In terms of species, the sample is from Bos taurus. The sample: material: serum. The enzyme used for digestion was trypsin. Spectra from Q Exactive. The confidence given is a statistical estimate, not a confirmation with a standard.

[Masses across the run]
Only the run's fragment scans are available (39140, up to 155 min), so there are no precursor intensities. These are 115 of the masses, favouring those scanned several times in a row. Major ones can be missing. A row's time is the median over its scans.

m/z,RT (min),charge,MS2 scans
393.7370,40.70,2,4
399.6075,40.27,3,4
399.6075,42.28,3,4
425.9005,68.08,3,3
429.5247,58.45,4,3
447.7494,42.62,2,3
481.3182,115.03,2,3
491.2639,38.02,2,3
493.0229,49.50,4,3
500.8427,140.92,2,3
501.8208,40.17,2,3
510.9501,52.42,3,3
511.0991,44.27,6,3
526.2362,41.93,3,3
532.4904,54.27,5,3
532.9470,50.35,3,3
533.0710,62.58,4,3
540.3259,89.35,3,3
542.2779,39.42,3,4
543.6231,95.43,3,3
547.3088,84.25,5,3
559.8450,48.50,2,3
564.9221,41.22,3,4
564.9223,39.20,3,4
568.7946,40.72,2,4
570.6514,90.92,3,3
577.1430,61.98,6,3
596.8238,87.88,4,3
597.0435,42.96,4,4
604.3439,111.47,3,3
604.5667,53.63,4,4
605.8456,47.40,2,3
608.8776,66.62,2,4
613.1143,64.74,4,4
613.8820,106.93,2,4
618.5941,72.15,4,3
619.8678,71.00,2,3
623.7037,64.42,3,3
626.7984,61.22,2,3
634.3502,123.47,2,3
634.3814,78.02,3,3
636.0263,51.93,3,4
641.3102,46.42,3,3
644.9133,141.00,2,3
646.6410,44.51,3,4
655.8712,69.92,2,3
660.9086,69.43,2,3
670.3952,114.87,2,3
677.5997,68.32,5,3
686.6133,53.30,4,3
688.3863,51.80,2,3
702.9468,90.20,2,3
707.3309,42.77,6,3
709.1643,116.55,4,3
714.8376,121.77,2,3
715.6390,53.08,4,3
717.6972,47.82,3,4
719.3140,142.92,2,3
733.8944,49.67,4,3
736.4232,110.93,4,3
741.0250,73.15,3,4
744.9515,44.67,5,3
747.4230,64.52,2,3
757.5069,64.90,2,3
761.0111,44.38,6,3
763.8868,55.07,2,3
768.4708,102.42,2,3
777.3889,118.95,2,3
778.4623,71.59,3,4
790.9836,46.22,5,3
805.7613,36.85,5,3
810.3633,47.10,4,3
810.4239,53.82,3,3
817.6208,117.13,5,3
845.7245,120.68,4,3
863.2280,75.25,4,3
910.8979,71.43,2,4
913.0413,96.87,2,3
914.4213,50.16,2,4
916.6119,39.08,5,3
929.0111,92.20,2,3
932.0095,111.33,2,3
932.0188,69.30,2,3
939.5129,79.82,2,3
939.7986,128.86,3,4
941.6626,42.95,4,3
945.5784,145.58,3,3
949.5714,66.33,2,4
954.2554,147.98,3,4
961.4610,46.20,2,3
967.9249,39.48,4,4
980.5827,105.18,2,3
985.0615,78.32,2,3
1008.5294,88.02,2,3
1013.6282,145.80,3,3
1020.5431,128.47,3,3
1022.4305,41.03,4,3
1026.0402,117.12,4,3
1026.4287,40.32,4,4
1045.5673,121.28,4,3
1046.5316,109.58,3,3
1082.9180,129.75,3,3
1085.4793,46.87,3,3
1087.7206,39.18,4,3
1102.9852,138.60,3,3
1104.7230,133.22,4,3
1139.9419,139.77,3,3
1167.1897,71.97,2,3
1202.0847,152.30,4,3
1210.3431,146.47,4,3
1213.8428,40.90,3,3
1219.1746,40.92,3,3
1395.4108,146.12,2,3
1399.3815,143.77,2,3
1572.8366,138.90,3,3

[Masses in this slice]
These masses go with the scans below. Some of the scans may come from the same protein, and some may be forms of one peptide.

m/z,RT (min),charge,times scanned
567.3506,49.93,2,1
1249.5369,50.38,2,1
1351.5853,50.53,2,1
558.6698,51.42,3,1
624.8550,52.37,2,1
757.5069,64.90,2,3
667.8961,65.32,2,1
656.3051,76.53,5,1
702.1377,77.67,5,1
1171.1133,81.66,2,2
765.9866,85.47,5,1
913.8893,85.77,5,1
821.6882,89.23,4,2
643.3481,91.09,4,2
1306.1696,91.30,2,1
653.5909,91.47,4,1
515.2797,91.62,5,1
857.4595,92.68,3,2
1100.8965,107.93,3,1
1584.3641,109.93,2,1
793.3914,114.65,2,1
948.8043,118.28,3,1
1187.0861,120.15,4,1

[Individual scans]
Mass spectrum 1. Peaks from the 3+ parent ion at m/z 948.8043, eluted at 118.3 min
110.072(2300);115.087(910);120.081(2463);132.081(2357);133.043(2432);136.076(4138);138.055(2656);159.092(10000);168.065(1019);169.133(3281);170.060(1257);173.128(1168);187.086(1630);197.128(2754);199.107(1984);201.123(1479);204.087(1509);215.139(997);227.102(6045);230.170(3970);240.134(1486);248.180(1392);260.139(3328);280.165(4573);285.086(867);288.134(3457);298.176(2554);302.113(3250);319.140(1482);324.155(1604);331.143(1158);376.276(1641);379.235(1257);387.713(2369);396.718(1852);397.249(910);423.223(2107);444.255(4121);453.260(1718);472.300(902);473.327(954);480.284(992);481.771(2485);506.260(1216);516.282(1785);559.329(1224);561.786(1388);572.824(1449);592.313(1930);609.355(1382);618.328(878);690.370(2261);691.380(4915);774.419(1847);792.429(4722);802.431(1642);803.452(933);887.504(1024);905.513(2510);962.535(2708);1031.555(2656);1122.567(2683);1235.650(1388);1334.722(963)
Interpretation: [TMT6plex]-SSSTVTLGC[Carbamidomethyl]LVSSYMPEPVTVTWN [probable]
Protein: Ig-like domain-containing protein (A0A3Q1M3L6)
Peak annotations:
m/z 133.043: imm C(cam)
m/z 136.076: imm Y
m/z 159.092: imm W
m/z 230.170: tag ion
m/z 280.165: int PVT-H2O
m/z 298.176: int PVT
m/z 302.113: y2-NH3
m/z 319.140: y2
m/z 324.155: int PEP
m/z 331.143: int LGC[Carbamidomethyl]
m/z 423.223: int PEPV
m/z 592.313: b4
m/z 691.380: b5
m/z 774.419: b6-H2O
m/z 792.429: b6
m/z 887.504: b7-H2O
m/z 905.513: b7
m/z 962.535: b8
m/z 1122.567: b9
m/z 1235.650: b10
m/z 1334.722: b11

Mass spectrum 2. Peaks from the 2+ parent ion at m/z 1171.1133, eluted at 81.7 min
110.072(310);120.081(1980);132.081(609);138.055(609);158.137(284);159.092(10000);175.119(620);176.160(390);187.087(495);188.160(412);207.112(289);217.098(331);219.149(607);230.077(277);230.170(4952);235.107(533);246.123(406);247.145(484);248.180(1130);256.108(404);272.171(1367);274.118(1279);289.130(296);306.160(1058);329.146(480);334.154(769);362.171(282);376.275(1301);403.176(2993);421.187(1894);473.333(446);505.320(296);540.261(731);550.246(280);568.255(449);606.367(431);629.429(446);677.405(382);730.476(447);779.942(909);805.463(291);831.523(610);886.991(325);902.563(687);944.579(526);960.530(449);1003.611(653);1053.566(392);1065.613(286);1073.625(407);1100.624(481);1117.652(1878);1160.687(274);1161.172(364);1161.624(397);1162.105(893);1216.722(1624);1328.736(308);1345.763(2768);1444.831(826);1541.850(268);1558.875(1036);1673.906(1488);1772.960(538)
Interpretation: FSWFVDDVEVNTATTK[TMT6plex]PR [probable]
Protein: Ig-like domain-containing protein (A0A3Q1M3L6)
Peak annotations:
m/z 120.081: imm F
m/z 159.092: imm W
m/z 175.119: y1
m/z 207.112: a2
m/z 217.098: b2-H2O
m/z 219.149: int FV-CO
m/z 230.170: tag ion
m/z 235.107: b2
m/z 246.123: int SW-CO
m/z 247.145: int FV
m/z 256.108: int SW-H2O
m/z 272.171: y2
m/z 274.118: int SW
m/z 306.160: int WF-CO
m/z 334.154: int WF
m/z 362.171: int FVD
m/z 403.176: b3-H2O
m/z 421.187: b3
m/z 540.261: a4
m/z 550.246: b4-H2O
m/z 568.255: b4
m/z 629.429: y3
m/z 730.476: y4
m/z 831.523: y5
m/z 902.563: y6
m/z 1003.611: y7
m/z 1100.624: y8-NH3
m/z 1117.652: y8
m/z 1162.105: precursor-H2O^2
m/z 1216.722: y9
m/z 1328.736: y10-NH3
m/z 1345.763: y10
m/z 1444.831: y11
m/z 1541.850: y12-H2O

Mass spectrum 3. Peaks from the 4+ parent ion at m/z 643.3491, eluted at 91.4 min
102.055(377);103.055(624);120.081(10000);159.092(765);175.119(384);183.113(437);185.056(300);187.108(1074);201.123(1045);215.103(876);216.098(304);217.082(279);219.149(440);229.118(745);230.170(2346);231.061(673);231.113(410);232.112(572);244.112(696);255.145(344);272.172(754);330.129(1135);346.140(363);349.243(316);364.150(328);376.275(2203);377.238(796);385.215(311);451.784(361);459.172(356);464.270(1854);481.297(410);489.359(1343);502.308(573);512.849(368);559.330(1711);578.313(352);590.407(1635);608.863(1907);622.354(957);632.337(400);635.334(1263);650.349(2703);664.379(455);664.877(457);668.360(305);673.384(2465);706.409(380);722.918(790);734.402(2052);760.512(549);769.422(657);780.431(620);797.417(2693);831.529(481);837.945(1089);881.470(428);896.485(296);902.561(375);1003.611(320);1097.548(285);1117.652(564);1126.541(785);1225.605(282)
Compared with scan 2, this peptide measures about 229.16 Da heavier. The peaks in common include scan 2's y1, y2, y5, y6, y7 and y8. Moved by the same mass: scan 2's b2 to 464.270, b3 to 650.349, b4 to 797.417.
Interpretation: [TMT6plex]-FSWFVDDVEVNTATTK[TMT6plex]PR [secure]
Protein: Ig-like domain-containing protein (A0A3Q1M3L6)
Peak annotations:
m/z 102.055: imm E
m/z 120.081: imm F
m/z 159.092: imm W
m/z 175.119: y1
m/z 187.108: int VD-CO
m/z 201.123: int VE-CO
m/z 215.103: int VD
m/z 216.098: int NT
m/z 229.118: int VE
m/z 230.170: tag ion
m/z 231.061: int DD
m/z 255.145: y2-NH3
m/z 272.172: y2
m/z 330.129: int VDD
m/z 349.243: a1
m/z 377.238: b1
m/z 451.784: y6^2
m/z 459.172: int DDVE
m/z 464.270: b2
m/z 502.308: y7^2
m/z 559.330: y8^2
m/z 608.863: y9^2
m/z 622.354: a3
m/z 632.337: b3-H2O
m/z 650.349: b3
m/z 664.379: y10-H2O^2
m/z 664.877: y10-NH3^2
m/z 673.384: y10^2
m/z 722.918: y11^2
m/z 769.422: a4
m/z 780.431: y12^2
m/z 797.417: b4
m/z 831.529: y5
m/z 837.945: y13^2
m/z 896.485: b5
m/z 902.561: y6
m/z 1003.611: y7
m/z 1117.652: y8
m/z 1126.541: b7
m/z 1225.605: b8
Looks chimeric with: [TMT6plex]-NYAGVFTDAGLTLK[TMT6plex]/3 at m/z 643.37, with y1 376.275, y2 489.359, b3 578.313, y3 590.407, b4 635.334, b5 734.402, y5 760.512, b6 881.470, b8 1097.548

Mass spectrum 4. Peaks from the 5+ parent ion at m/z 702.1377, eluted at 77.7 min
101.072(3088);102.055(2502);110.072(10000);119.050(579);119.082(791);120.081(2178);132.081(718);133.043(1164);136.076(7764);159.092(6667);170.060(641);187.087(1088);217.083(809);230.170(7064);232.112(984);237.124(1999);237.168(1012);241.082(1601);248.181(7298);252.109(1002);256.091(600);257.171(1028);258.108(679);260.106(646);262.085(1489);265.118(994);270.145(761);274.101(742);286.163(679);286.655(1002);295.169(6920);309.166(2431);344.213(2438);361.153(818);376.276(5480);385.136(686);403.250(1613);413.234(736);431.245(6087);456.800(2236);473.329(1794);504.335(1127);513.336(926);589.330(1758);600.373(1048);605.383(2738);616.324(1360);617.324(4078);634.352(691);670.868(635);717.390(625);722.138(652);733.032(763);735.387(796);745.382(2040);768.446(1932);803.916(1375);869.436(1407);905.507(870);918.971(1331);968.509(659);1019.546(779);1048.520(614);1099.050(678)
Interpretation: [TMT6plex]-NSWQEGDTYTC[Carbamidomethyl]VVMHEALHNHYTQK[TMT6plex] [secure]
Protein: Ig-like domain-containing protein (A0A3Q1M3L6)
Peak annotations:
m/z 101.072: imm Q
m/z 102.055: imm E
m/z 110.072: imm H
m/z 133.043: imm C(cam)
m/z 136.076: imm Y
m/z 159.092: imm W
m/z 217.083: int DT
m/z 230.170: tag ion
m/z 232.112: int C[Carbamidomethyl]V-CO
m/z 237.124: int TY-CO
m/z 252.109: int HN
m/z 256.091: int GDT-H2O
m/z 258.108: int QE
m/z 260.106: int C[Carbamidomethyl]V
m/z 262.085: int TC[Carbamidomethyl]
m/z 265.118: int TY
m/z 274.101: int GDT
m/z 344.213: b1
m/z 361.153: int TC[Carbamidomethyl]V
m/z 376.276: y1
m/z 403.250: a2
m/z 413.234: b2-H2O
m/z 431.245: b2
m/z 504.335: y2
m/z 589.330: a3
m/z 605.383: y3
m/z 617.324: b3
m/z 670.868: y9^2
m/z 717.390: a4
m/z 733.032: y16^3
m/z 735.387: y10^2
m/z 745.382: b4
m/z 768.446: y4
m/z 803.916: y11^2
m/z 869.436: y12^2
m/z 905.507: y5
m/z 918.971: y13^2
m/z 968.509: y14^2
m/z 1019.546: y6
m/z 1048.520: y15^2
m/z 1099.050: y16^2

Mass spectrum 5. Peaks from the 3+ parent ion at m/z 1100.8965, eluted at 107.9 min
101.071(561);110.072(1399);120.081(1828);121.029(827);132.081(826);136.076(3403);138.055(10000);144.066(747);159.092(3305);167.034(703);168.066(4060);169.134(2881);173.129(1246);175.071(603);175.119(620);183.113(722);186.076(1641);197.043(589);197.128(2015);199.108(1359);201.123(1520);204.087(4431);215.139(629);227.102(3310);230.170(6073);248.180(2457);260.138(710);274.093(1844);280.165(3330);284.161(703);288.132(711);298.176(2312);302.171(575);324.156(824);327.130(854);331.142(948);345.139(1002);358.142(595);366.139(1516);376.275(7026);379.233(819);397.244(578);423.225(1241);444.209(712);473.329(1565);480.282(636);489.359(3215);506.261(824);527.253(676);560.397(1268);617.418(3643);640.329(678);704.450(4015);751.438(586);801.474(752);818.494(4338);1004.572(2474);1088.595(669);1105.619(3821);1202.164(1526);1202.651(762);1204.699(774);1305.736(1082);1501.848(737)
Interpretation: SSSTVTLGC[Carbamidomethyl]LVSSYMPEPVTVTWNSGALK[TMT6plex] [probable]
Protein: Ig-like domain-containing protein (A0A3Q1M3L6)
Peak annotations:
m/z 136.076: imm Y
m/z 159.092: imm W
m/z 175.071: b2
m/z 230.170: tag ion
m/z 280.165: int PVT-H2O
m/z 284.161: int TVT-H2O
m/z 298.176: int PVT
m/z 302.171: int TVT
m/z 324.156: int PEP
m/z 331.142: int LGC[Carbamidomethyl]
m/z 345.139: b4-H2O
m/z 358.142: int MPE
m/z 376.275: y1
m/z 397.244: int PVTV
m/z 423.225: int PEPV
m/z 444.209: b5-H2O
m/z 489.359: y2
m/z 560.397: y3
m/z 617.418: y4
m/z 704.450: y5
m/z 751.438: y12^2
m/z 801.474: y6-NH3
m/z 818.494: y6
m/z 1004.572: y7
m/z 1088.595: y8-NH3
m/z 1105.619: y8
m/z 1204.699: y9
m/z 1305.736: y10
m/z 1501.848: y12

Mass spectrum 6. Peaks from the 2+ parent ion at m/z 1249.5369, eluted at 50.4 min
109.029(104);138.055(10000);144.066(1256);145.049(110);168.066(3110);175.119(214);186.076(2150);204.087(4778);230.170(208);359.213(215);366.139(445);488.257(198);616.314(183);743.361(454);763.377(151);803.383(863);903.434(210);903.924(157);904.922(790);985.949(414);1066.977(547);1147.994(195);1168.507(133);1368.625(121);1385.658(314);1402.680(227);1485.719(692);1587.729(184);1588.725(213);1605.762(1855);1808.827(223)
Interpretation: [TMT6plex]-EEQFN[Glycan:HexNAc3Hex3]STYR [probable]
Protein: Ig-like domain-containing protein (A0A3Q1M3L6)
Peak annotations:
m/z 138.055: HexNAc fragment
m/z 144.066: HexNAc fragment
m/z 168.066: HexNAc-2H2O
m/z 175.119: y1
m/z 186.076: HexNAc-H2O
m/z 204.087: HexNAc
m/z 230.170: tag ion
m/z 359.213: b1
m/z 366.139: HexHexNAc
m/z 488.257: b2
m/z 616.314: b3
m/z 763.377: b4
m/z 803.383: Y1^2
m/z 904.922: Y2^2
m/z 985.949: Y3^2
m/z 1066.977: Y4^2
m/z 1147.994: Y5^2
m/z 1402.680: Y0
m/z 1605.762: Y1
m/z 1808.827: Y2

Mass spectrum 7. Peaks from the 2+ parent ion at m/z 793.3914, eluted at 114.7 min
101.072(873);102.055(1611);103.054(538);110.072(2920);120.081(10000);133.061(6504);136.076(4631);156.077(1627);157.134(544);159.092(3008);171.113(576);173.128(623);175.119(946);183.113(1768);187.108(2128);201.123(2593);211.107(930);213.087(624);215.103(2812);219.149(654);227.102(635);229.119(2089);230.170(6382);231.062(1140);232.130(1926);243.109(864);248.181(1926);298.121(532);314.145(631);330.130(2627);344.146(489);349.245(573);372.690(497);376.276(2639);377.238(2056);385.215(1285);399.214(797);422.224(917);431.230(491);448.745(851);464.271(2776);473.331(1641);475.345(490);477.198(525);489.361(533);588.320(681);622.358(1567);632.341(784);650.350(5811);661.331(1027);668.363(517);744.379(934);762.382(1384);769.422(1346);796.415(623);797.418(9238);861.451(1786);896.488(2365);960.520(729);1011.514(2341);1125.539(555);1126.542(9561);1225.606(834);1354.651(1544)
Compared with scan 3, the neutral mass is about 984.60 Da lighter. Shared peaks include that scan's b1, b2, b3, b4, b5, b7 and b8.
Interpretation: [TMT6plex]-FSWFVDDVEVN [secure]
Protein: Ig-like domain-containing protein (A0A3Q1M3L6)
Peak annotations:
m/z 102.055: imm E
m/z 120.081: imm F
m/z 133.061: y1
m/z 159.092: imm W
m/z 201.123: int VE-CO
m/z 211.107: int VE-H2O
m/z 215.103: y2-NH3
m/z 229.119: int VE
m/z 230.170: tag ion
m/z 231.062: int DD
m/z 232.130: y2
m/z 330.130: int VDD
m/z 344.146: y3-NH3
m/z 349.245: a1
m/z 377.238: b1
m/z 464.271: b2
m/z 477.198: int FVDD
m/z 622.358: a3
m/z 632.341: b3-H2O
m/z 650.350: b3
m/z 769.422: a4
m/z 797.418: b4
m/z 896.488: b5
m/z 1011.514: b6
m/z 1126.542: b7
m/z 1225.606: b8
m/z 1354.651: b9

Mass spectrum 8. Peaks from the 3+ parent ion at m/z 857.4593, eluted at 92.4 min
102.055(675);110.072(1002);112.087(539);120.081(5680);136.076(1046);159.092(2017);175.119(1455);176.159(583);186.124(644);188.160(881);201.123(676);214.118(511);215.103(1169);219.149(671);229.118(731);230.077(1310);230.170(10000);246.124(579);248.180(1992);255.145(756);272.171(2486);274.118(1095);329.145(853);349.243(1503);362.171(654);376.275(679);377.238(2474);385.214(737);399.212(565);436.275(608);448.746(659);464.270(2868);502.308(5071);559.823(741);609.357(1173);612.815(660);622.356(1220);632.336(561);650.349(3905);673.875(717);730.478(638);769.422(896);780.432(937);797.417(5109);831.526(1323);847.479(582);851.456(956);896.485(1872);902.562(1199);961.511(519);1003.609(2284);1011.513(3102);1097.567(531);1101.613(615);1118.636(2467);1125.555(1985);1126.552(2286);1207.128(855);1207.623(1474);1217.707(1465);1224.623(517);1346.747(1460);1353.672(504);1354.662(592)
The same neutral mass as scan 3, in a different charge state. Shared peaks include scan 3's b5, y1, y2, y5, y6, y7, y7^2 and y12^2.
Interpretation: [TMT6plex]-FSWFVDDVEVNTATTK[TMT6plex]PR [secure]
Protein: Ig-like domain-containing protein (A0A3Q1M3L6)
Peak annotations:
m/z 102.055: imm E
m/z 112.087: imm R-NH3
m/z 120.081: imm F
m/z 159.092: imm W
m/z 175.119: y1
m/z 186.124: int VN-CO
m/z 201.123: int VE-CO
m/z 214.118: int VN
m/z 215.103: int VD
m/z 229.118: int VE
m/z 230.170: tag ion
m/z 246.124: int SW-CO
m/z 255.145: y2-NH3
m/z 272.171: y2
m/z 274.118: int SW
m/z 349.243: a1
m/z 362.171: int FVD
m/z 377.238: b1
m/z 436.275: a2
m/z 464.270: b2
m/z 502.308: y7^2
m/z 622.356: a3
m/z 632.336: b3-H2O
m/z 650.349: b3
m/z 730.478: y4
m/z 769.422: a4
m/z 780.432: y12^2
m/z 797.417: b4
m/z 831.526: y5
m/z 851.456: precursor-H2O^3
m/z 896.485: b5
m/z 902.562: y6
m/z 1003.609: y7
m/z 1011.513: b6
m/z 1097.567: y17^2
m/z 1354.662: b9

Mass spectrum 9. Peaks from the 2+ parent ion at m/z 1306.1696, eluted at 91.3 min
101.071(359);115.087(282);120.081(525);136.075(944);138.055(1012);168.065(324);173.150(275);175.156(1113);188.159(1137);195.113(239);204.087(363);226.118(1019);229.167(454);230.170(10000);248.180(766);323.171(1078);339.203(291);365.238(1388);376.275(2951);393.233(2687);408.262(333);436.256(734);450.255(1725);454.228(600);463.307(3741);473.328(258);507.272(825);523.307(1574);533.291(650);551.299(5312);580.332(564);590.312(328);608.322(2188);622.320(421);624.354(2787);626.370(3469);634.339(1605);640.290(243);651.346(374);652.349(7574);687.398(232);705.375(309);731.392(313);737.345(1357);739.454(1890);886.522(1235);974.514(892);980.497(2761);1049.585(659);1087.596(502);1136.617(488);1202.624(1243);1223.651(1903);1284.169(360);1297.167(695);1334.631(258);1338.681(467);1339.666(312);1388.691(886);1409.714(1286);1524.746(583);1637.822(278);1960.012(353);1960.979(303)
Interpretation: [TMT6plex]-YGTTPPQLDADSSYFLYSK[TMT6plex] [secure]
Protein: Ig-like domain-containing protein (A0A3Q1M3L6)
Peak annotations:
m/z 101.071: imm Q
m/z 120.081: imm F
m/z 136.075: imm Y
m/z 195.113: int PP
m/z 226.118: int PQ
m/z 230.170: tag ion
m/z 323.171: int PPQ
m/z 339.203: int PQL
m/z 365.238: a1
m/z 376.275: y1
m/z 393.233: b1
m/z 436.256: int PPQL
m/z 450.255: b2
m/z 454.228: int PQLD
m/z 463.307: y2
m/z 523.307: a3
m/z 533.291: b3-H2O
m/z 551.299: b3
m/z 622.320: int PPQLDA
m/z 624.354: a4
m/z 626.370: y3
m/z 634.339: b4-H2O
m/z 640.290: int PQLDAD
m/z 652.349: b4
m/z 731.392: b5-H2O
m/z 739.454: y4
m/z 886.522: y5
m/z 974.514: b7
m/z 980.497: y15^2
m/z 1049.585: y6
m/z 1087.596: b8
m/z 1136.617: y7
m/z 1202.624: b9
m/z 1223.651: y8
m/z 1297.167: precursor-H2O^2
m/z 1338.681: y9
m/z 1388.691: b11
m/z 1409.714: y10
m/z 1524.746: y11
m/z 1637.822: y12

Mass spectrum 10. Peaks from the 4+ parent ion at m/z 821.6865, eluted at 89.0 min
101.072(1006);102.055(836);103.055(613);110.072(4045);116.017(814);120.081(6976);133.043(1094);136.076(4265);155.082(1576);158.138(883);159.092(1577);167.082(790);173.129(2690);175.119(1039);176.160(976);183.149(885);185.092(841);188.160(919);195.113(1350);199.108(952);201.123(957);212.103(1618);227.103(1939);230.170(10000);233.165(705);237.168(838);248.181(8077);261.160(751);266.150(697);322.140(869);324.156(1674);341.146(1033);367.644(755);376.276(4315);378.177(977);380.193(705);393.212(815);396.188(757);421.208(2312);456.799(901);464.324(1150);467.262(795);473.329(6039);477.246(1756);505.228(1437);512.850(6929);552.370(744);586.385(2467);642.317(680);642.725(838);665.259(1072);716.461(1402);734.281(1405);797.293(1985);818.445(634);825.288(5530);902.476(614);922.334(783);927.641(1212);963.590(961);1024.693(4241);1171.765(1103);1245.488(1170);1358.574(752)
Interpretation: [TMT6plex]-C[Carbamidomethyl]DC[Carbamidomethyl]C[Carbamidomethyl]PPPELPGGPSVFIFPPK[TMT6plex]PK[TMT6plex] [secure]
Protein: Ig-like domain-containing protein (A0A3Q1M3L6)
Peak annotations:
m/z 102.055: imm E
m/z 120.081: imm F
m/z 133.043: imm C(cam)
m/z 155.082: int PG
m/z 167.082: int PS-H2O
m/z 185.092: int PS
m/z 195.113: int PP
m/z 199.108: int PE-CO
m/z 212.103: int PGG
m/z 227.103: int PE
m/z 230.170: tag ion
m/z 233.165: int FI-CO
m/z 237.168: y2^2
m/z 261.160: int FI
m/z 324.156: int PPE
m/z 376.276: y1
m/z 396.188: int PGGPS
m/z 421.208: int PPPE
m/z 464.324: y4^2
m/z 473.329: y2
m/z 505.228: b2
m/z 512.850: y5^2
m/z 552.370: int PPK[TMT6plex]
m/z 586.385: y6^2
m/z 642.725: y14^3
m/z 665.259: b3
m/z 716.461: y8^2
m/z 797.293: a4
m/z 825.288: b4
m/z 922.334: b5
m/z 927.641: y4
m/z 963.590: y14^2
m/z 1024.693: y5
m/z 1171.765: y6
m/z 1245.488: b8
m/z 1358.574: b9

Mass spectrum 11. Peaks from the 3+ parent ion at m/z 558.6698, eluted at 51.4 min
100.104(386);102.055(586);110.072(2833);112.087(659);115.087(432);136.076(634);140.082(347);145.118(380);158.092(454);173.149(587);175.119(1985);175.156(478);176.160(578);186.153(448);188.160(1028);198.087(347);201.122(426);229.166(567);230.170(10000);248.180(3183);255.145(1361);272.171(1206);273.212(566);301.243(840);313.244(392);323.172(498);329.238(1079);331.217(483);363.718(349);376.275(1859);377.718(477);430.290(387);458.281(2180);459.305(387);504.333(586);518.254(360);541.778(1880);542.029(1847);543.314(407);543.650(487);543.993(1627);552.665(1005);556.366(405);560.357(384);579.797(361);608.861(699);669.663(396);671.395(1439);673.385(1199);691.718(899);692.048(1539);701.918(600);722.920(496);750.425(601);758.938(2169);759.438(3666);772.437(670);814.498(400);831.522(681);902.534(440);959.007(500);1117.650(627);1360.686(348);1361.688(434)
Compared with scan 2, this peptide measures about 667.22 Da lighter. Shared peaks include scan 2's y1, y2, y5 and y8.
Interpretation: [TMT6plex]-VEVNTATTK[TMT6plex]PR [secure]
Protein: Ig-like domain-containing protein (A0A3Q1M3L6)
Peak annotations:
m/z 102.055: imm E
m/z 112.087: imm R-NH3
m/z 158.092: y1-NH3
m/z 175.119: y1
m/z 230.170: tag ion
m/z 255.145: y2-NH3
m/z 272.171: y2
m/z 301.243: a1
m/z 329.238: b1
m/z 430.290: a2
m/z 458.281: b2
m/z 552.665: precursor-H2O^3
m/z 556.366: int TK[TMT6plex]P
m/z 560.357: int TTK[TMT6plex]
m/z 608.861: y9^2
m/z 671.395: b4
m/z 673.385: y10^2
m/z 701.918: b9^2
m/z 772.437: b5
m/z 814.498: y5-NH3
m/z 831.522: y5
m/z 1117.650: y8

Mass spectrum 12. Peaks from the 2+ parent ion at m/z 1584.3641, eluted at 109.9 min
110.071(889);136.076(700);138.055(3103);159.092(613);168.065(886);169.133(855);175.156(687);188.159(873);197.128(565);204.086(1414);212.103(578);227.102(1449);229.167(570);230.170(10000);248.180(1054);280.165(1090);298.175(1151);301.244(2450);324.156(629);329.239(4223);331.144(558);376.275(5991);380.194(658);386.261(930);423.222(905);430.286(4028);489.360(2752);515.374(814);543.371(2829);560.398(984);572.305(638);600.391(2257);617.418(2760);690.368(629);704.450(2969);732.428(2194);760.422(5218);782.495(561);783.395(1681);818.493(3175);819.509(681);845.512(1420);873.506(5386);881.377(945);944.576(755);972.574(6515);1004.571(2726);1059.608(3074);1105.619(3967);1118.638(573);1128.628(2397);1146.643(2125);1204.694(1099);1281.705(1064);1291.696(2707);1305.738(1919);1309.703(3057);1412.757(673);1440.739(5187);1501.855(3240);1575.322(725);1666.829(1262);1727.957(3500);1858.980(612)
Relative to scan 5, the neutral mass is about 132.95 Da lighter. The peaks in common include scan 5's y4, y5, y6, y7, y8, y9, y10 and y12.
Interpretation: [TMT6plex]-VTLGC[Carbamidomethyl]LVSSYMPEPVTVTWNSGALK[TMT6plex] [probable]
Protein: Ig-like domain-containing protein (A0A3Q1M3L6)
Peak annotations:
m/z 136.076: imm Y
m/z 159.092: imm W
m/z 169.133: int PV-CO
m/z 197.128: int PV
m/z 227.102: int PE
m/z 230.170: tag ion
m/z 280.165: int PVT-H2O
m/z 298.175: int PVT
m/z 301.244: a1
m/z 324.156: int PEP
m/z 329.239: b1
m/z 331.144: int LGC[Carbamidomethyl]
m/z 376.275: y1
m/z 423.222: int PEPV
m/z 430.286: b2
m/z 489.360: y2
m/z 515.374: a3
m/z 543.371: b3
m/z 560.398: y3
m/z 600.391: b4
m/z 617.418: y4
m/z 704.450: y5
m/z 732.428: a5
m/z 760.422: b5
m/z 818.493: y6
m/z 845.512: a6
m/z 873.506: b6
m/z 944.576: a7
m/z 972.574: b7
m/z 1004.571: y7
m/z 1059.608: b8
m/z 1105.619: y8
m/z 1118.638: a9
m/z 1128.628: b9-H2O
m/z 1146.643: b9
m/z 1204.694: y9
m/z 1281.705: a10
m/z 1291.696: b10-H2O
m/z 1305.738: y10
m/z 1309.703: b10
m/z 1412.757: a11
m/z 1440.739: b11
m/z 1501.855: y12
m/z 1666.829: b13
m/z 1727.957: y14
m/z 1858.980: y15

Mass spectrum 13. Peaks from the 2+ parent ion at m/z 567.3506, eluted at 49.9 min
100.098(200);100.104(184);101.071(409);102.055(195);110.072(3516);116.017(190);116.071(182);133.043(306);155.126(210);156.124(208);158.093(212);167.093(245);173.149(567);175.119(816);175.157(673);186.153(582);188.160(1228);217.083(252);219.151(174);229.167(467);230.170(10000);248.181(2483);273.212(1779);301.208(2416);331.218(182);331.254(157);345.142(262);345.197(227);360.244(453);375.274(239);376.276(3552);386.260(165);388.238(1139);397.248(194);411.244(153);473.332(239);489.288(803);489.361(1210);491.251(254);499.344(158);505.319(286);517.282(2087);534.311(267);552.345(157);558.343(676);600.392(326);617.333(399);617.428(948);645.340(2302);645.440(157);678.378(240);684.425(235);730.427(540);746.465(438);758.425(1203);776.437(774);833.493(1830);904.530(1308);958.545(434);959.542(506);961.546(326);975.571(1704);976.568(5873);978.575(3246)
Interpretation: [TMT6plex]-ASTTAPK[TMT6plex] [outside chance]
Protein: Ig-like domain-containing protein (A0A3Q1M3L6), if the peptide is right
Peak annotations:
m/z 230.170: tag ion
m/z 273.212: a1
m/z 301.208: b1
m/z 360.244: a2
m/z 376.276: y1
m/z 388.238: b2
m/z 473.332: y2
m/z 489.288: b3
m/z 558.343: precursor-H2O^2
m/z 730.427: a6
m/z 746.465: y5
m/z 758.425: b6
m/z 833.493: y6

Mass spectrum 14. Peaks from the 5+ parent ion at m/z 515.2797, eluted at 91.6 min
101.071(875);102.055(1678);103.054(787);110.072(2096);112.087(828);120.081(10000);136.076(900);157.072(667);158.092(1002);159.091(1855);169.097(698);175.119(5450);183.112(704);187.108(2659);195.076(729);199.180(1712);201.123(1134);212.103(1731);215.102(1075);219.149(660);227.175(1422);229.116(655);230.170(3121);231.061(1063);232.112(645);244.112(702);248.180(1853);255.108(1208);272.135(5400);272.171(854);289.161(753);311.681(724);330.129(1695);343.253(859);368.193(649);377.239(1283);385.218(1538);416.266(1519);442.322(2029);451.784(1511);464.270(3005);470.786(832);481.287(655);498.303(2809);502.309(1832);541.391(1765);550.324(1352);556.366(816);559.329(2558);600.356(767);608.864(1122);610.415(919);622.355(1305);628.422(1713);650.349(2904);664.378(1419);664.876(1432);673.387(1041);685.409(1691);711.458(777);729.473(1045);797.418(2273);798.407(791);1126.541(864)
Interpretation: [TMT6plex]-FSWFVDDVEVNTATTK[TMT6plex]PR as its M+2 isotope [secure]
Protein: Ig-like domain-containing protein (A0A3Q1M3L6)
Peak annotations:
m/z 102.055: imm E
m/z 112.087: imm R-NH3
m/z 120.081: imm F
m/z 158.092: y1-NH3
m/z 159.091: imm W
m/z 175.119: y1
m/z 187.108: int VD-CO
m/z 215.102: int VD
m/z 230.170: tag ion
m/z 231.061: int DD
m/z 272.171: y2
m/z 330.129: int VDD
m/z 377.239: b1
m/z 416.266: y5^2
m/z 451.784: y6^2
m/z 464.270: b2
m/z 502.309: y7^2
m/z 550.324: y8-H2O^2
m/z 556.366: int TK[TMT6plex]P
m/z 559.329: y8^2
m/z 600.356: y9-NH3^2
m/z 608.864: y9^2
m/z 622.355: a3
m/z 650.349: b3
m/z 664.378: y10-H2O^2
m/z 664.876: y10-NH3^2
m/z 673.387: y10^2
m/z 797.418: b4
m/z 1126.541: b7

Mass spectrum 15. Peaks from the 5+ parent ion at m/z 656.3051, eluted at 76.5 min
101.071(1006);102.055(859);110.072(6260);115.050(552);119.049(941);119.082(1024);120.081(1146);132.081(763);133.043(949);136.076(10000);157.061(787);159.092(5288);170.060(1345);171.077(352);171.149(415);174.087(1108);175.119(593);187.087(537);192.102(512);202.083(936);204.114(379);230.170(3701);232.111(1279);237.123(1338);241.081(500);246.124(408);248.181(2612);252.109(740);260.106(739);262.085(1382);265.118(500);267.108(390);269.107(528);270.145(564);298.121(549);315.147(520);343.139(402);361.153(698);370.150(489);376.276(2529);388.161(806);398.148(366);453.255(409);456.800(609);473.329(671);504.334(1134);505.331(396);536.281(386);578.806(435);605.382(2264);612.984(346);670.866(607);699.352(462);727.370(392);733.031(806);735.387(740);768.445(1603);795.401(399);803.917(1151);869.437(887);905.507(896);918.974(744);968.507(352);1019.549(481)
Compared with scan 4, this peptide measures about 229.16 Da lighter. Recurring here: that scan's y6, y9^2, y10^2, y11^2, y12^2, y13^2, y14^2 and y16^3. Moved by the same mass: that scan's b2 to 202.083, b3 to 388.161.
Interpretation: NSWQEGDTYTC[Carbamidomethyl]VVMHEALHNHYTQK[TMT6plex] [secure]
Protein: Ig-like domain-containing protein (A0A3Q1M3L6)
Peak annotations:
m/z 101.071: imm Q
m/z 102.055: imm E
m/z 110.072: imm H
m/z 133.043: imm C(cam)
m/z 136.076: imm Y
m/z 159.092: imm W
m/z 174.087: a2
m/z 202.083: b2
m/z 230.170: tag ion
m/z 232.111: int C[Carbamidomethyl]V-CO
m/z 237.123: int TY-CO
m/z 252.109: int HN
m/z 260.106: int C[Carbamidomethyl]V
m/z 262.085: int TC[Carbamidomethyl]
m/z 265.118: int TY
m/z 267.108: int HE
m/z 269.107: int MH
m/z 315.147: int WQ
m/z 361.153: int TC[Carbamidomethyl]V
m/z 370.150: b3-H2O
m/z 376.276: y1
m/z 388.161: b3
m/z 398.148: int MHE
m/z 453.255: y5^2
m/z 504.334: y2
m/z 536.281: y11^3
m/z 578.806: y7^2
m/z 605.382: y3
m/z 612.984: y13^3
m/z 670.866: y9^2
m/z 699.352: y15^3
m/z 733.031: y16^3
m/z 735.387: y10^2
m/z 768.445: y4
m/z 795.401: y11-NH3^2
m/z 803.917: y11^2
m/z 869.437: y12^2
m/z 905.507: y5
m/z 918.974: y13^2
m/z 968.507: y14^2
m/z 1019.549: y6

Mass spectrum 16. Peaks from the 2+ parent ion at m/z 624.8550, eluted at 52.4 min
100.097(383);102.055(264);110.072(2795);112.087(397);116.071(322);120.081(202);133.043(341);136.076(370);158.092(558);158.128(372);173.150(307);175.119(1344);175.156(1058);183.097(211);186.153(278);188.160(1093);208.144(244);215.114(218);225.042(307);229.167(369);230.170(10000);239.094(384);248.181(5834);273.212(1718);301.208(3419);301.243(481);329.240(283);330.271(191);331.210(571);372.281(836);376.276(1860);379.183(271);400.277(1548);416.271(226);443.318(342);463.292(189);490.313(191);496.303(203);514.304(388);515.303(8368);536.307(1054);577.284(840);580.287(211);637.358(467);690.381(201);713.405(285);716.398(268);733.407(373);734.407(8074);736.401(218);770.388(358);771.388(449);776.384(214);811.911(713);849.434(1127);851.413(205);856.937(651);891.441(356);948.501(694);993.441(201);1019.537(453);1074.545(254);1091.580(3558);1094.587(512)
Interpretation: [TMT6plex]-AVDPTC[Carbamidomethyl]K[TMT6plex] [secure]
Protein: Ig-like domain-containing protein (A0A3Q1M3L6)
Peak annotations:
m/z 133.043: imm C(cam)
m/z 230.170: tag ion
m/z 273.212: a1
m/z 301.208: b1
m/z 372.281: a2
m/z 376.276: y1
m/z 400.277: b2
m/z 515.303: b3
m/z 536.307: y2
m/z 637.358: y3
m/z 713.405: b5
m/z 716.398: y4-H2O
m/z 734.407: y4
m/z 849.434: y5
m/z 948.501: y6

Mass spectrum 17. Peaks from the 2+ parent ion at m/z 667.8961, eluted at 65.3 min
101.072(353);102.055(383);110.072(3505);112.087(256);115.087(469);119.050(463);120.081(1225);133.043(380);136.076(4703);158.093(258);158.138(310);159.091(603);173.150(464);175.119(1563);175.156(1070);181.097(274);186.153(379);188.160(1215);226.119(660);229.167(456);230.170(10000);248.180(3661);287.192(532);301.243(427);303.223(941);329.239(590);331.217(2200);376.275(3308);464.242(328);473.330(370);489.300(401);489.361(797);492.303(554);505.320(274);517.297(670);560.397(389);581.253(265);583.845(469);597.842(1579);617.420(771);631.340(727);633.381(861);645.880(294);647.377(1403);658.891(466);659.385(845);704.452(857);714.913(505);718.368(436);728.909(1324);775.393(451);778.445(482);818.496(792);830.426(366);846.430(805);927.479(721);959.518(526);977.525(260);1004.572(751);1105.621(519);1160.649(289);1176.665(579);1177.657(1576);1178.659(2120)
Against scan 12, this peptide measures about 1832.94 Da lighter. The peaks in common include scan 12's y1, y2, y3, y4, y5, y6 and y7.
Interpretation: [TMT6plex]-TWNSGALK[TMT6plex] [secure]
Protein: Ig-like domain-containing protein (A0A3Q1M3L6)
Peak annotations:
m/z 159.091: imm W
m/z 230.170: tag ion
m/z 303.223: a1
m/z 331.217: b1
m/z 376.275: y1
m/z 489.300: a2
m/z 489.361: y2
m/z 517.297: b2
m/z 560.397: y3
m/z 617.420: y4
m/z 631.340: b3
m/z 658.891: precursor-H2O^2
m/z 659.385: precursor-NH3^2
m/z 704.452: y5
m/z 718.368: b4
m/z 775.393: b5
m/z 818.496: y6
m/z 846.430: b6
m/z 959.518: b7
m/z 1004.572: y7

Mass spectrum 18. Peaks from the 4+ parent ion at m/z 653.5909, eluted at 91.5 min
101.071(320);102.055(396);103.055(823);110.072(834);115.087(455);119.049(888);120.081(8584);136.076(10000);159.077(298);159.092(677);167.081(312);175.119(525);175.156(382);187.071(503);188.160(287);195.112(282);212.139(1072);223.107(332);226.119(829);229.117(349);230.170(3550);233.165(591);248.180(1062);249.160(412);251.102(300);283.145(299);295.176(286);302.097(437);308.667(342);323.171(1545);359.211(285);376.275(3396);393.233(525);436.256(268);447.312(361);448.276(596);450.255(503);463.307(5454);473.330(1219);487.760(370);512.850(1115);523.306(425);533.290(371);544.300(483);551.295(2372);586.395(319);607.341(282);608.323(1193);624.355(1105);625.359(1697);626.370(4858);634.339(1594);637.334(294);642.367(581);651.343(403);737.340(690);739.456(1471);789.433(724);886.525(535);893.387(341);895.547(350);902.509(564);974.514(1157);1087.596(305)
The same neutral mass as scan 9, at another charge and at about the same time. Shared peaks include that scan's b2, b7, b8, y1, y2, y3, y4 and y5.
Interpretation: [TMT6plex]-YGTTPPQLDADSSYFLYSK[TMT6plex] [secure]
Protein: Ig-like domain-containing protein (A0A3Q1M3L6)
Peak annotations:
m/z 101.071: imm Q
m/z 120.081: imm F
m/z 136.076: imm Y
m/z 159.077: int GT
m/z 187.071: int DA
m/z 195.112: int PP
m/z 223.107: int SY-CO
m/z 226.119: int PQ
m/z 229.117: int LD
m/z 230.170: tag ion
m/z 251.102: int SY
m/z 302.097: int DAD
m/z 323.171: int PPQ
m/z 376.275: y1
m/z 393.233: b1
m/z 436.256: int PPQL
m/z 450.255: b2
m/z 463.307: y2
m/z 523.306: a3
m/z 533.290: b3-H2O
m/z 626.370: y3
m/z 634.339: b4-H2O
m/z 739.456: y4
m/z 886.525: y5
m/z 974.514: b7
m/z 1087.596: b8

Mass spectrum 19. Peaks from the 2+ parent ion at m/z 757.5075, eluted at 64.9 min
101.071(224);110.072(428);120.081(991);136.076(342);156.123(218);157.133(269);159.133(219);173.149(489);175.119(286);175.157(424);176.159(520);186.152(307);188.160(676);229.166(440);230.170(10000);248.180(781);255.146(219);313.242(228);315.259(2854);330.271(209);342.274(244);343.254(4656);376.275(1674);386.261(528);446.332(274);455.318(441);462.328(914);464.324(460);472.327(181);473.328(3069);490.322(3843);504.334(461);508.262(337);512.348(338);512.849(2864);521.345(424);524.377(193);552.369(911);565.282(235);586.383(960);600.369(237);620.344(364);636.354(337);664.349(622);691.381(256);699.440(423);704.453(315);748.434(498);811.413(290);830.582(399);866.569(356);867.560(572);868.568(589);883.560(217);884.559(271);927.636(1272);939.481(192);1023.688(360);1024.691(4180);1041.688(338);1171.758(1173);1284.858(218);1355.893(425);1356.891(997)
Compared with scan 10, this peptide measures about 1769.72 Da lighter. The peaks in common include scan 10's y1, y2, y4, y4^2, y5, y5^2, y6 and y6^2.
Interpretation: [TMT6plex]-IFPPK[TMT6plex]PK[TMT6plex] [secure]
Protein: Ig-like domain-containing protein (A0A3Q1M3L6)
Peak annotations:
m/z 120.081: imm F
m/z 230.170: tag ion
m/z 315.259: a1
m/z 343.254: b1
m/z 376.275: y1
m/z 455.318: y2-H2O
m/z 462.328: a2
m/z 464.324: y4^2
m/z 473.328: y2
m/z 490.322: b2
m/z 504.334: y5-NH3^2
m/z 512.849: y5^2
m/z 521.345: b5^2
m/z 552.369: int PPK[TMT6plex]
m/z 586.383: y6^2
m/z 699.440: int FPPK[TMT6plex]
m/z 830.582: y3
m/z 927.636: y4
m/z 1024.691: y5
m/z 1041.688: b5
m/z 1171.758: y6

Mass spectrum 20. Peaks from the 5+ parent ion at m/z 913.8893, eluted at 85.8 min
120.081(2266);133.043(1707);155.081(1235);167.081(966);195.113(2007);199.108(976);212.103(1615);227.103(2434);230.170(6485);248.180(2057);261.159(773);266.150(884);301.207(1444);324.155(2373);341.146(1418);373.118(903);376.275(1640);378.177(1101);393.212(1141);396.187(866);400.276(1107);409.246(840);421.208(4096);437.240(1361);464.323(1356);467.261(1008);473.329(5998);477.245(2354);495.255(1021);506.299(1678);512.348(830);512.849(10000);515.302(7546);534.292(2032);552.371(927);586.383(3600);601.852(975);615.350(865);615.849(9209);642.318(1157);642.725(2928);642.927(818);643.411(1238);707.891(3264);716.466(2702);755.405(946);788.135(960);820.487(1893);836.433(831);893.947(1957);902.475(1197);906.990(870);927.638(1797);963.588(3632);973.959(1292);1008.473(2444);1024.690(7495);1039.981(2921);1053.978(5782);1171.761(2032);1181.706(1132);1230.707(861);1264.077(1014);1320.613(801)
Compared with scan 10, the neutral mass is about 1281.69 Da heavier. The peaks in common include that scan's y4^2, y5, y5^2, y6, y6^2, y8^2, y14^2 and y14^3.
Interpretation: [TMT6plex]-AVDPTC[Carbamidomethyl]K[TMT6plex]PSPC[Carbamidomethyl]DC[Carbamidomethyl]C[Carbamidomethyl]PPPELPGGPSVFIFPPK[TMT6plex]PK[TMT6plex] [probable]
Protein: Ig-like domain-containing protein (A0A3Q1M3L6)
Peak annotations:
m/z 120.081: imm F
m/z 133.043: imm C(cam)
m/z 155.081: int PG
m/z 195.113: int PP
m/z 199.108: int PT
m/z 212.103: int PGG
m/z 227.103: int PE
m/z 230.170: tag ion
m/z 261.159: int FI
m/z 301.207: b1
m/z 324.155: int PPE
m/z 373.118: int PC[Carbamidomethyl]D
m/z 376.275: y1
m/z 396.187: int PGGPS
m/z 400.276: b2
m/z 421.208: int PPPE
m/z 437.240: int PPEL
m/z 464.323: y4^2
m/z 473.329: y2
m/z 495.255: int PGGPSV
m/z 512.849: y5^2
m/z 515.302: b3
m/z 534.292: int PPPEL
m/z 552.371: int PPK[TMT6plex]
m/z 586.383: y6^2
m/z 615.350: int C[Carbamidomethyl]K[TMT6plex]P
m/z 615.849: b7^2
m/z 642.725: y14^3
m/z 642.927: y7^2
m/z 707.891: b9^2
m/z 716.466: y8^2
m/z 788.135: y18^3
m/z 820.487: y19^3
m/z 836.433: b11^2
m/z 893.947: b12^2
m/z 927.638: y4
m/z 963.588: y14^2
m/z 973.959: b13^2
m/z 1024.690: y5
m/z 1053.978: b14^2
m/z 1171.761: y6
m/z 1181.706: y18^2
m/z 1264.077: b18^2
m/z 1320.613: b19^2

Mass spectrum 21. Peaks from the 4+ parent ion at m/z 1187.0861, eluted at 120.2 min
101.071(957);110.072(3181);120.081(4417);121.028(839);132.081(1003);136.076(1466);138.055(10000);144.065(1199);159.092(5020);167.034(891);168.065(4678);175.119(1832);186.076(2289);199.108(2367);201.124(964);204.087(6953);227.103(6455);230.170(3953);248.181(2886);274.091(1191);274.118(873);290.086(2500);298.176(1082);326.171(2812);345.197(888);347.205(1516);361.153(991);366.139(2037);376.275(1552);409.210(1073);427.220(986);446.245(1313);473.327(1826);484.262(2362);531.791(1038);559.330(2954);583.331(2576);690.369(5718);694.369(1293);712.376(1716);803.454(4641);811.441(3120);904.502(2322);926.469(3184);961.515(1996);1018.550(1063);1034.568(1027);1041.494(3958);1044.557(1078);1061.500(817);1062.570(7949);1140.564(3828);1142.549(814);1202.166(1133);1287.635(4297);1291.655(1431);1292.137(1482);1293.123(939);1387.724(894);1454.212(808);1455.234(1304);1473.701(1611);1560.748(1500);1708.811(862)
Interpretation: no reliable match

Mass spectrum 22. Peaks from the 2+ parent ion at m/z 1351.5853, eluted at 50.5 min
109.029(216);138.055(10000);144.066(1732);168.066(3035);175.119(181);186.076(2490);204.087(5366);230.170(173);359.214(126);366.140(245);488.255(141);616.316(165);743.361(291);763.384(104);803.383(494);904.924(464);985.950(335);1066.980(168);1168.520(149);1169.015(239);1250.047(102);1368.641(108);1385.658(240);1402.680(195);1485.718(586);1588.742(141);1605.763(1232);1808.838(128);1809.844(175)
Interpretation: [TMT6plex]-EEQFN[Glycan:HexNAc4Hex3]STYR as its M+1 isotope [probable]
Protein: Ig-like domain-containing protein (A0A3Q1M3L6)
Peak annotations:
m/z 138.055: HexNAc fragment
m/z 144.066: HexNAc fragment
m/z 168.066: HexNAc-2H2O
m/z 175.119: y1
m/z 186.076: HexNAc-H2O
m/z 204.087: HexNAc
m/z 230.170: tag ion
m/z 359.214: b1
m/z 366.140: HexHexNAc
m/z 488.255: b2
m/z 616.316: b3
m/z 763.384: b4
m/z 803.383: Y1^2
m/z 904.924: Y2^2
m/z 985.950: Y3^2
m/z 1066.980: Y4^2
m/z 1402.680: Y0
m/z 1605.763: Y1
m/z 1808.838: Y2
m/z 1809.844: Y2 iso1

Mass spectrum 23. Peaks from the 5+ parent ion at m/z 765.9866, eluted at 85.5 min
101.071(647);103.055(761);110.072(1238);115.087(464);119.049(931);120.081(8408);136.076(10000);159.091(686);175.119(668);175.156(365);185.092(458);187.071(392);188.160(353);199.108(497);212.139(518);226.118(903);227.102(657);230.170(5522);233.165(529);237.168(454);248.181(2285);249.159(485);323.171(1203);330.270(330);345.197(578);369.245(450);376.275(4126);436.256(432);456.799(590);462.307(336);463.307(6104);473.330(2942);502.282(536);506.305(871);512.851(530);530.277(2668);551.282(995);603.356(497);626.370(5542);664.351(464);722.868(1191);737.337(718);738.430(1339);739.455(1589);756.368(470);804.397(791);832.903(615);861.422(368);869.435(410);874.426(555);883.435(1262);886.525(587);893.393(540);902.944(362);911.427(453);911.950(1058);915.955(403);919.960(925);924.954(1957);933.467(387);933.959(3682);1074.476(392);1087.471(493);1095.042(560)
Relative to scan 18, this peptide measures about 1214.56 Da heavier. The peaks in common include scan 18's y1, y2, y3, y4 and y5.
Interpretation: [TMT6plex]-N[Deamidated]GQPESEDK[TMT6plex]YGTTPPQLDADSSYFLYSK[TMT6plex] [secure]
Protein: Ig-like domain-containing protein (A0A3Q1M3L6)
Peak annotations:
m/z 101.071: imm Q
m/z 120.081: imm F
m/z 136.076: imm Y
m/z 187.071: int DA
m/z 199.108: int TP
m/z 226.118: int QP
m/z 227.102: int PE
m/z 230.170: tag ion
m/z 323.171: int PPQ
m/z 345.197: b1
m/z 376.275: y1
m/z 436.256: int PPQL
m/z 463.307: y2
m/z 502.282: a3
m/z 530.277: b3
m/z 551.282: int PPQLD
m/z 626.370: y3
m/z 722.868: b9^2
m/z 739.455: y4
m/z 756.368: b5
m/z 804.397: b10^2
m/z 832.903: b11^2
m/z 874.426: b12-H2O^2
m/z 883.435: b12^2
m/z 886.525: y5
m/z 924.954: b13-H2O^2
m/z 933.959: b13^2
m/z 1087.471: b8
m/z 1095.042: b16^2

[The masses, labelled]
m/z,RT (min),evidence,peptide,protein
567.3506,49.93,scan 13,[TMT6plex]-ASTTAPK[TMT6plex] (only a guess),"Ig-like domain-containing protein (A0A3Q1M3L6), if the peptide is right"
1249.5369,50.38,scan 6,[TMT6plex]-EEQFN[Glycan:HexNAc3Hex3]STYR,Ig-like domain-containing protein (A0A3Q1M3L6)
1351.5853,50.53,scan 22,[TMT6plex]-EEQFN[Glycan:HexNAc4Hex3]STYR as its M+1 isotope,Ig-like domain-containing protein (A0A3Q1M3L6)
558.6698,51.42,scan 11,[TMT6plex]-VEVNTATTK[TMT6plex]PR,Ig-like domain-containing protein (A0A3Q1M3L6)
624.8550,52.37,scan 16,[TMT6plex]-AVDPTC[Carbamidomethyl]K[TMT6plex],Ig-like domain-containing protein (A0A3Q1M3L6)
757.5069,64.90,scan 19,[TMT6plex]-IFPPK[TMT6plex]PK[TMT6plex],Ig-like domain-containing protein (A0A3Q1M3L6)
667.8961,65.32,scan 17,[TMT6plex]-TWNSGALK[TMT6plex],Ig-like domain-containing protein (A0A3Q1M3L6)
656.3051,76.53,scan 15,NSWQEGDTYTC[Carbamidomethyl]VVMHEALHNHYTQK[TMT6plex],Ig-like domain-containing protein (A0A3Q1M3L6)
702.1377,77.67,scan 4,[TMT6plex]-NSWQEGDTYTC[Carbamidomethyl]VVMHEALHNHYTQK[TMT6plex],Ig-like domain-containing protein (A0A3Q1M3L6)
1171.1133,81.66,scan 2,FSWFVDDVEVNTATTK[TMT6plex]PR,Ig-like domain-containing protein (A0A3Q1M3L6)
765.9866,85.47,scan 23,[TMT6plex]-N[Deamidated]GQPESEDK[TMT6plex]YGTTPPQLDADSSYFLYSK[TMT6plex],Ig-like domain-containing protein (A0A3Q1M3L6)
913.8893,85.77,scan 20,[TMT6plex]-AVDPTC[Carbamidomethyl]K[TMT6plex]PSPC[Carbamidomethyl]DC[Carbamidomethyl]C[Carbamidomethyl]PPPELPGGPSVFIFPPK[TMT6plex]PK[TMT6plex],Ig-like domain-containing protein (A0A3Q1M3L6)
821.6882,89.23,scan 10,[TMT6plex]-C[Carbamidomethyl]DC[Carbamidomethyl]C[Carbamidomethyl]PPPELPGGPSVFIFPPK[TMT6plex]PK[TMT6plex],Ig-like domain-containing protein (A0A3Q1M3L6)
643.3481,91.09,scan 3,[TMT6plex]-FSWFVDDVEVNTATTK[TMT6plex]PR,Ig-like domain-containing protein (A0A3Q1M3L6)
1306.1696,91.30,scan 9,[TMT6plex]-YGTTPPQLDADSSYFLYSK[TMT6plex],Ig-like domain-containing protein (A0A3Q1M3L6)
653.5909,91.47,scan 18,[TMT6plex]-YGTTPPQLDADSSYFLYSK[TMT6plex],Ig-like domain-containing protein (A0A3Q1M3L6)
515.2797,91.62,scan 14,[TMT6plex]-FSWFVDDVEVNTATTK[TMT6plex]PR as its M+2 isotope,Ig-like domain-containing protein (A0A3Q1M3L6)
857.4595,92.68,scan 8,[TMT6plex]-FSWFVDDVEVNTATTK[TMT6plex]PR,Ig-like domain-containing protein (A0A3Q1M3L6)
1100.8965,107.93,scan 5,SSSTVTLGC[Carbamidomethyl]LVSSYMPEPVTVTWNSGALK[TMT6plex],Ig-like domain-containing protein (A0A3Q1M3L6)
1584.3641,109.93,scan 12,[TMT6plex]-VTLGC[Carbamidomethyl]LVSSYMPEPVTVTWNSGALK[TMT6plex],Ig-like domain-containing protein (A0A3Q1M3L6)
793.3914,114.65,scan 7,[TMT6plex]-FSWFVDDVEVN,Ig-like domain-containing protein (A0A3Q1M3L6)
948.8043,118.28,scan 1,[TMT6plex]-SSSTVTLGC[Carbamidomethyl]LVSSYMPEPVTVTWN,Ig-like domain-containing protein (A0A3Q1M3L6)
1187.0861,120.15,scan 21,unassigned,-

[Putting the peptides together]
- Scans 1, 2, 3, 4, 5, 6, 7, 8, 9, 10, 11, 12, 14, 15, 16, 17, 18, 19, 20, 22 and 23: 15 peptides of Ig-like domain-containing protein (A0A3Q1M3L6). These scans cover residues 45-73, 122-154, 181-207, 290-317 and 323-347 of its 425 residues. Scan 13 may belong here too.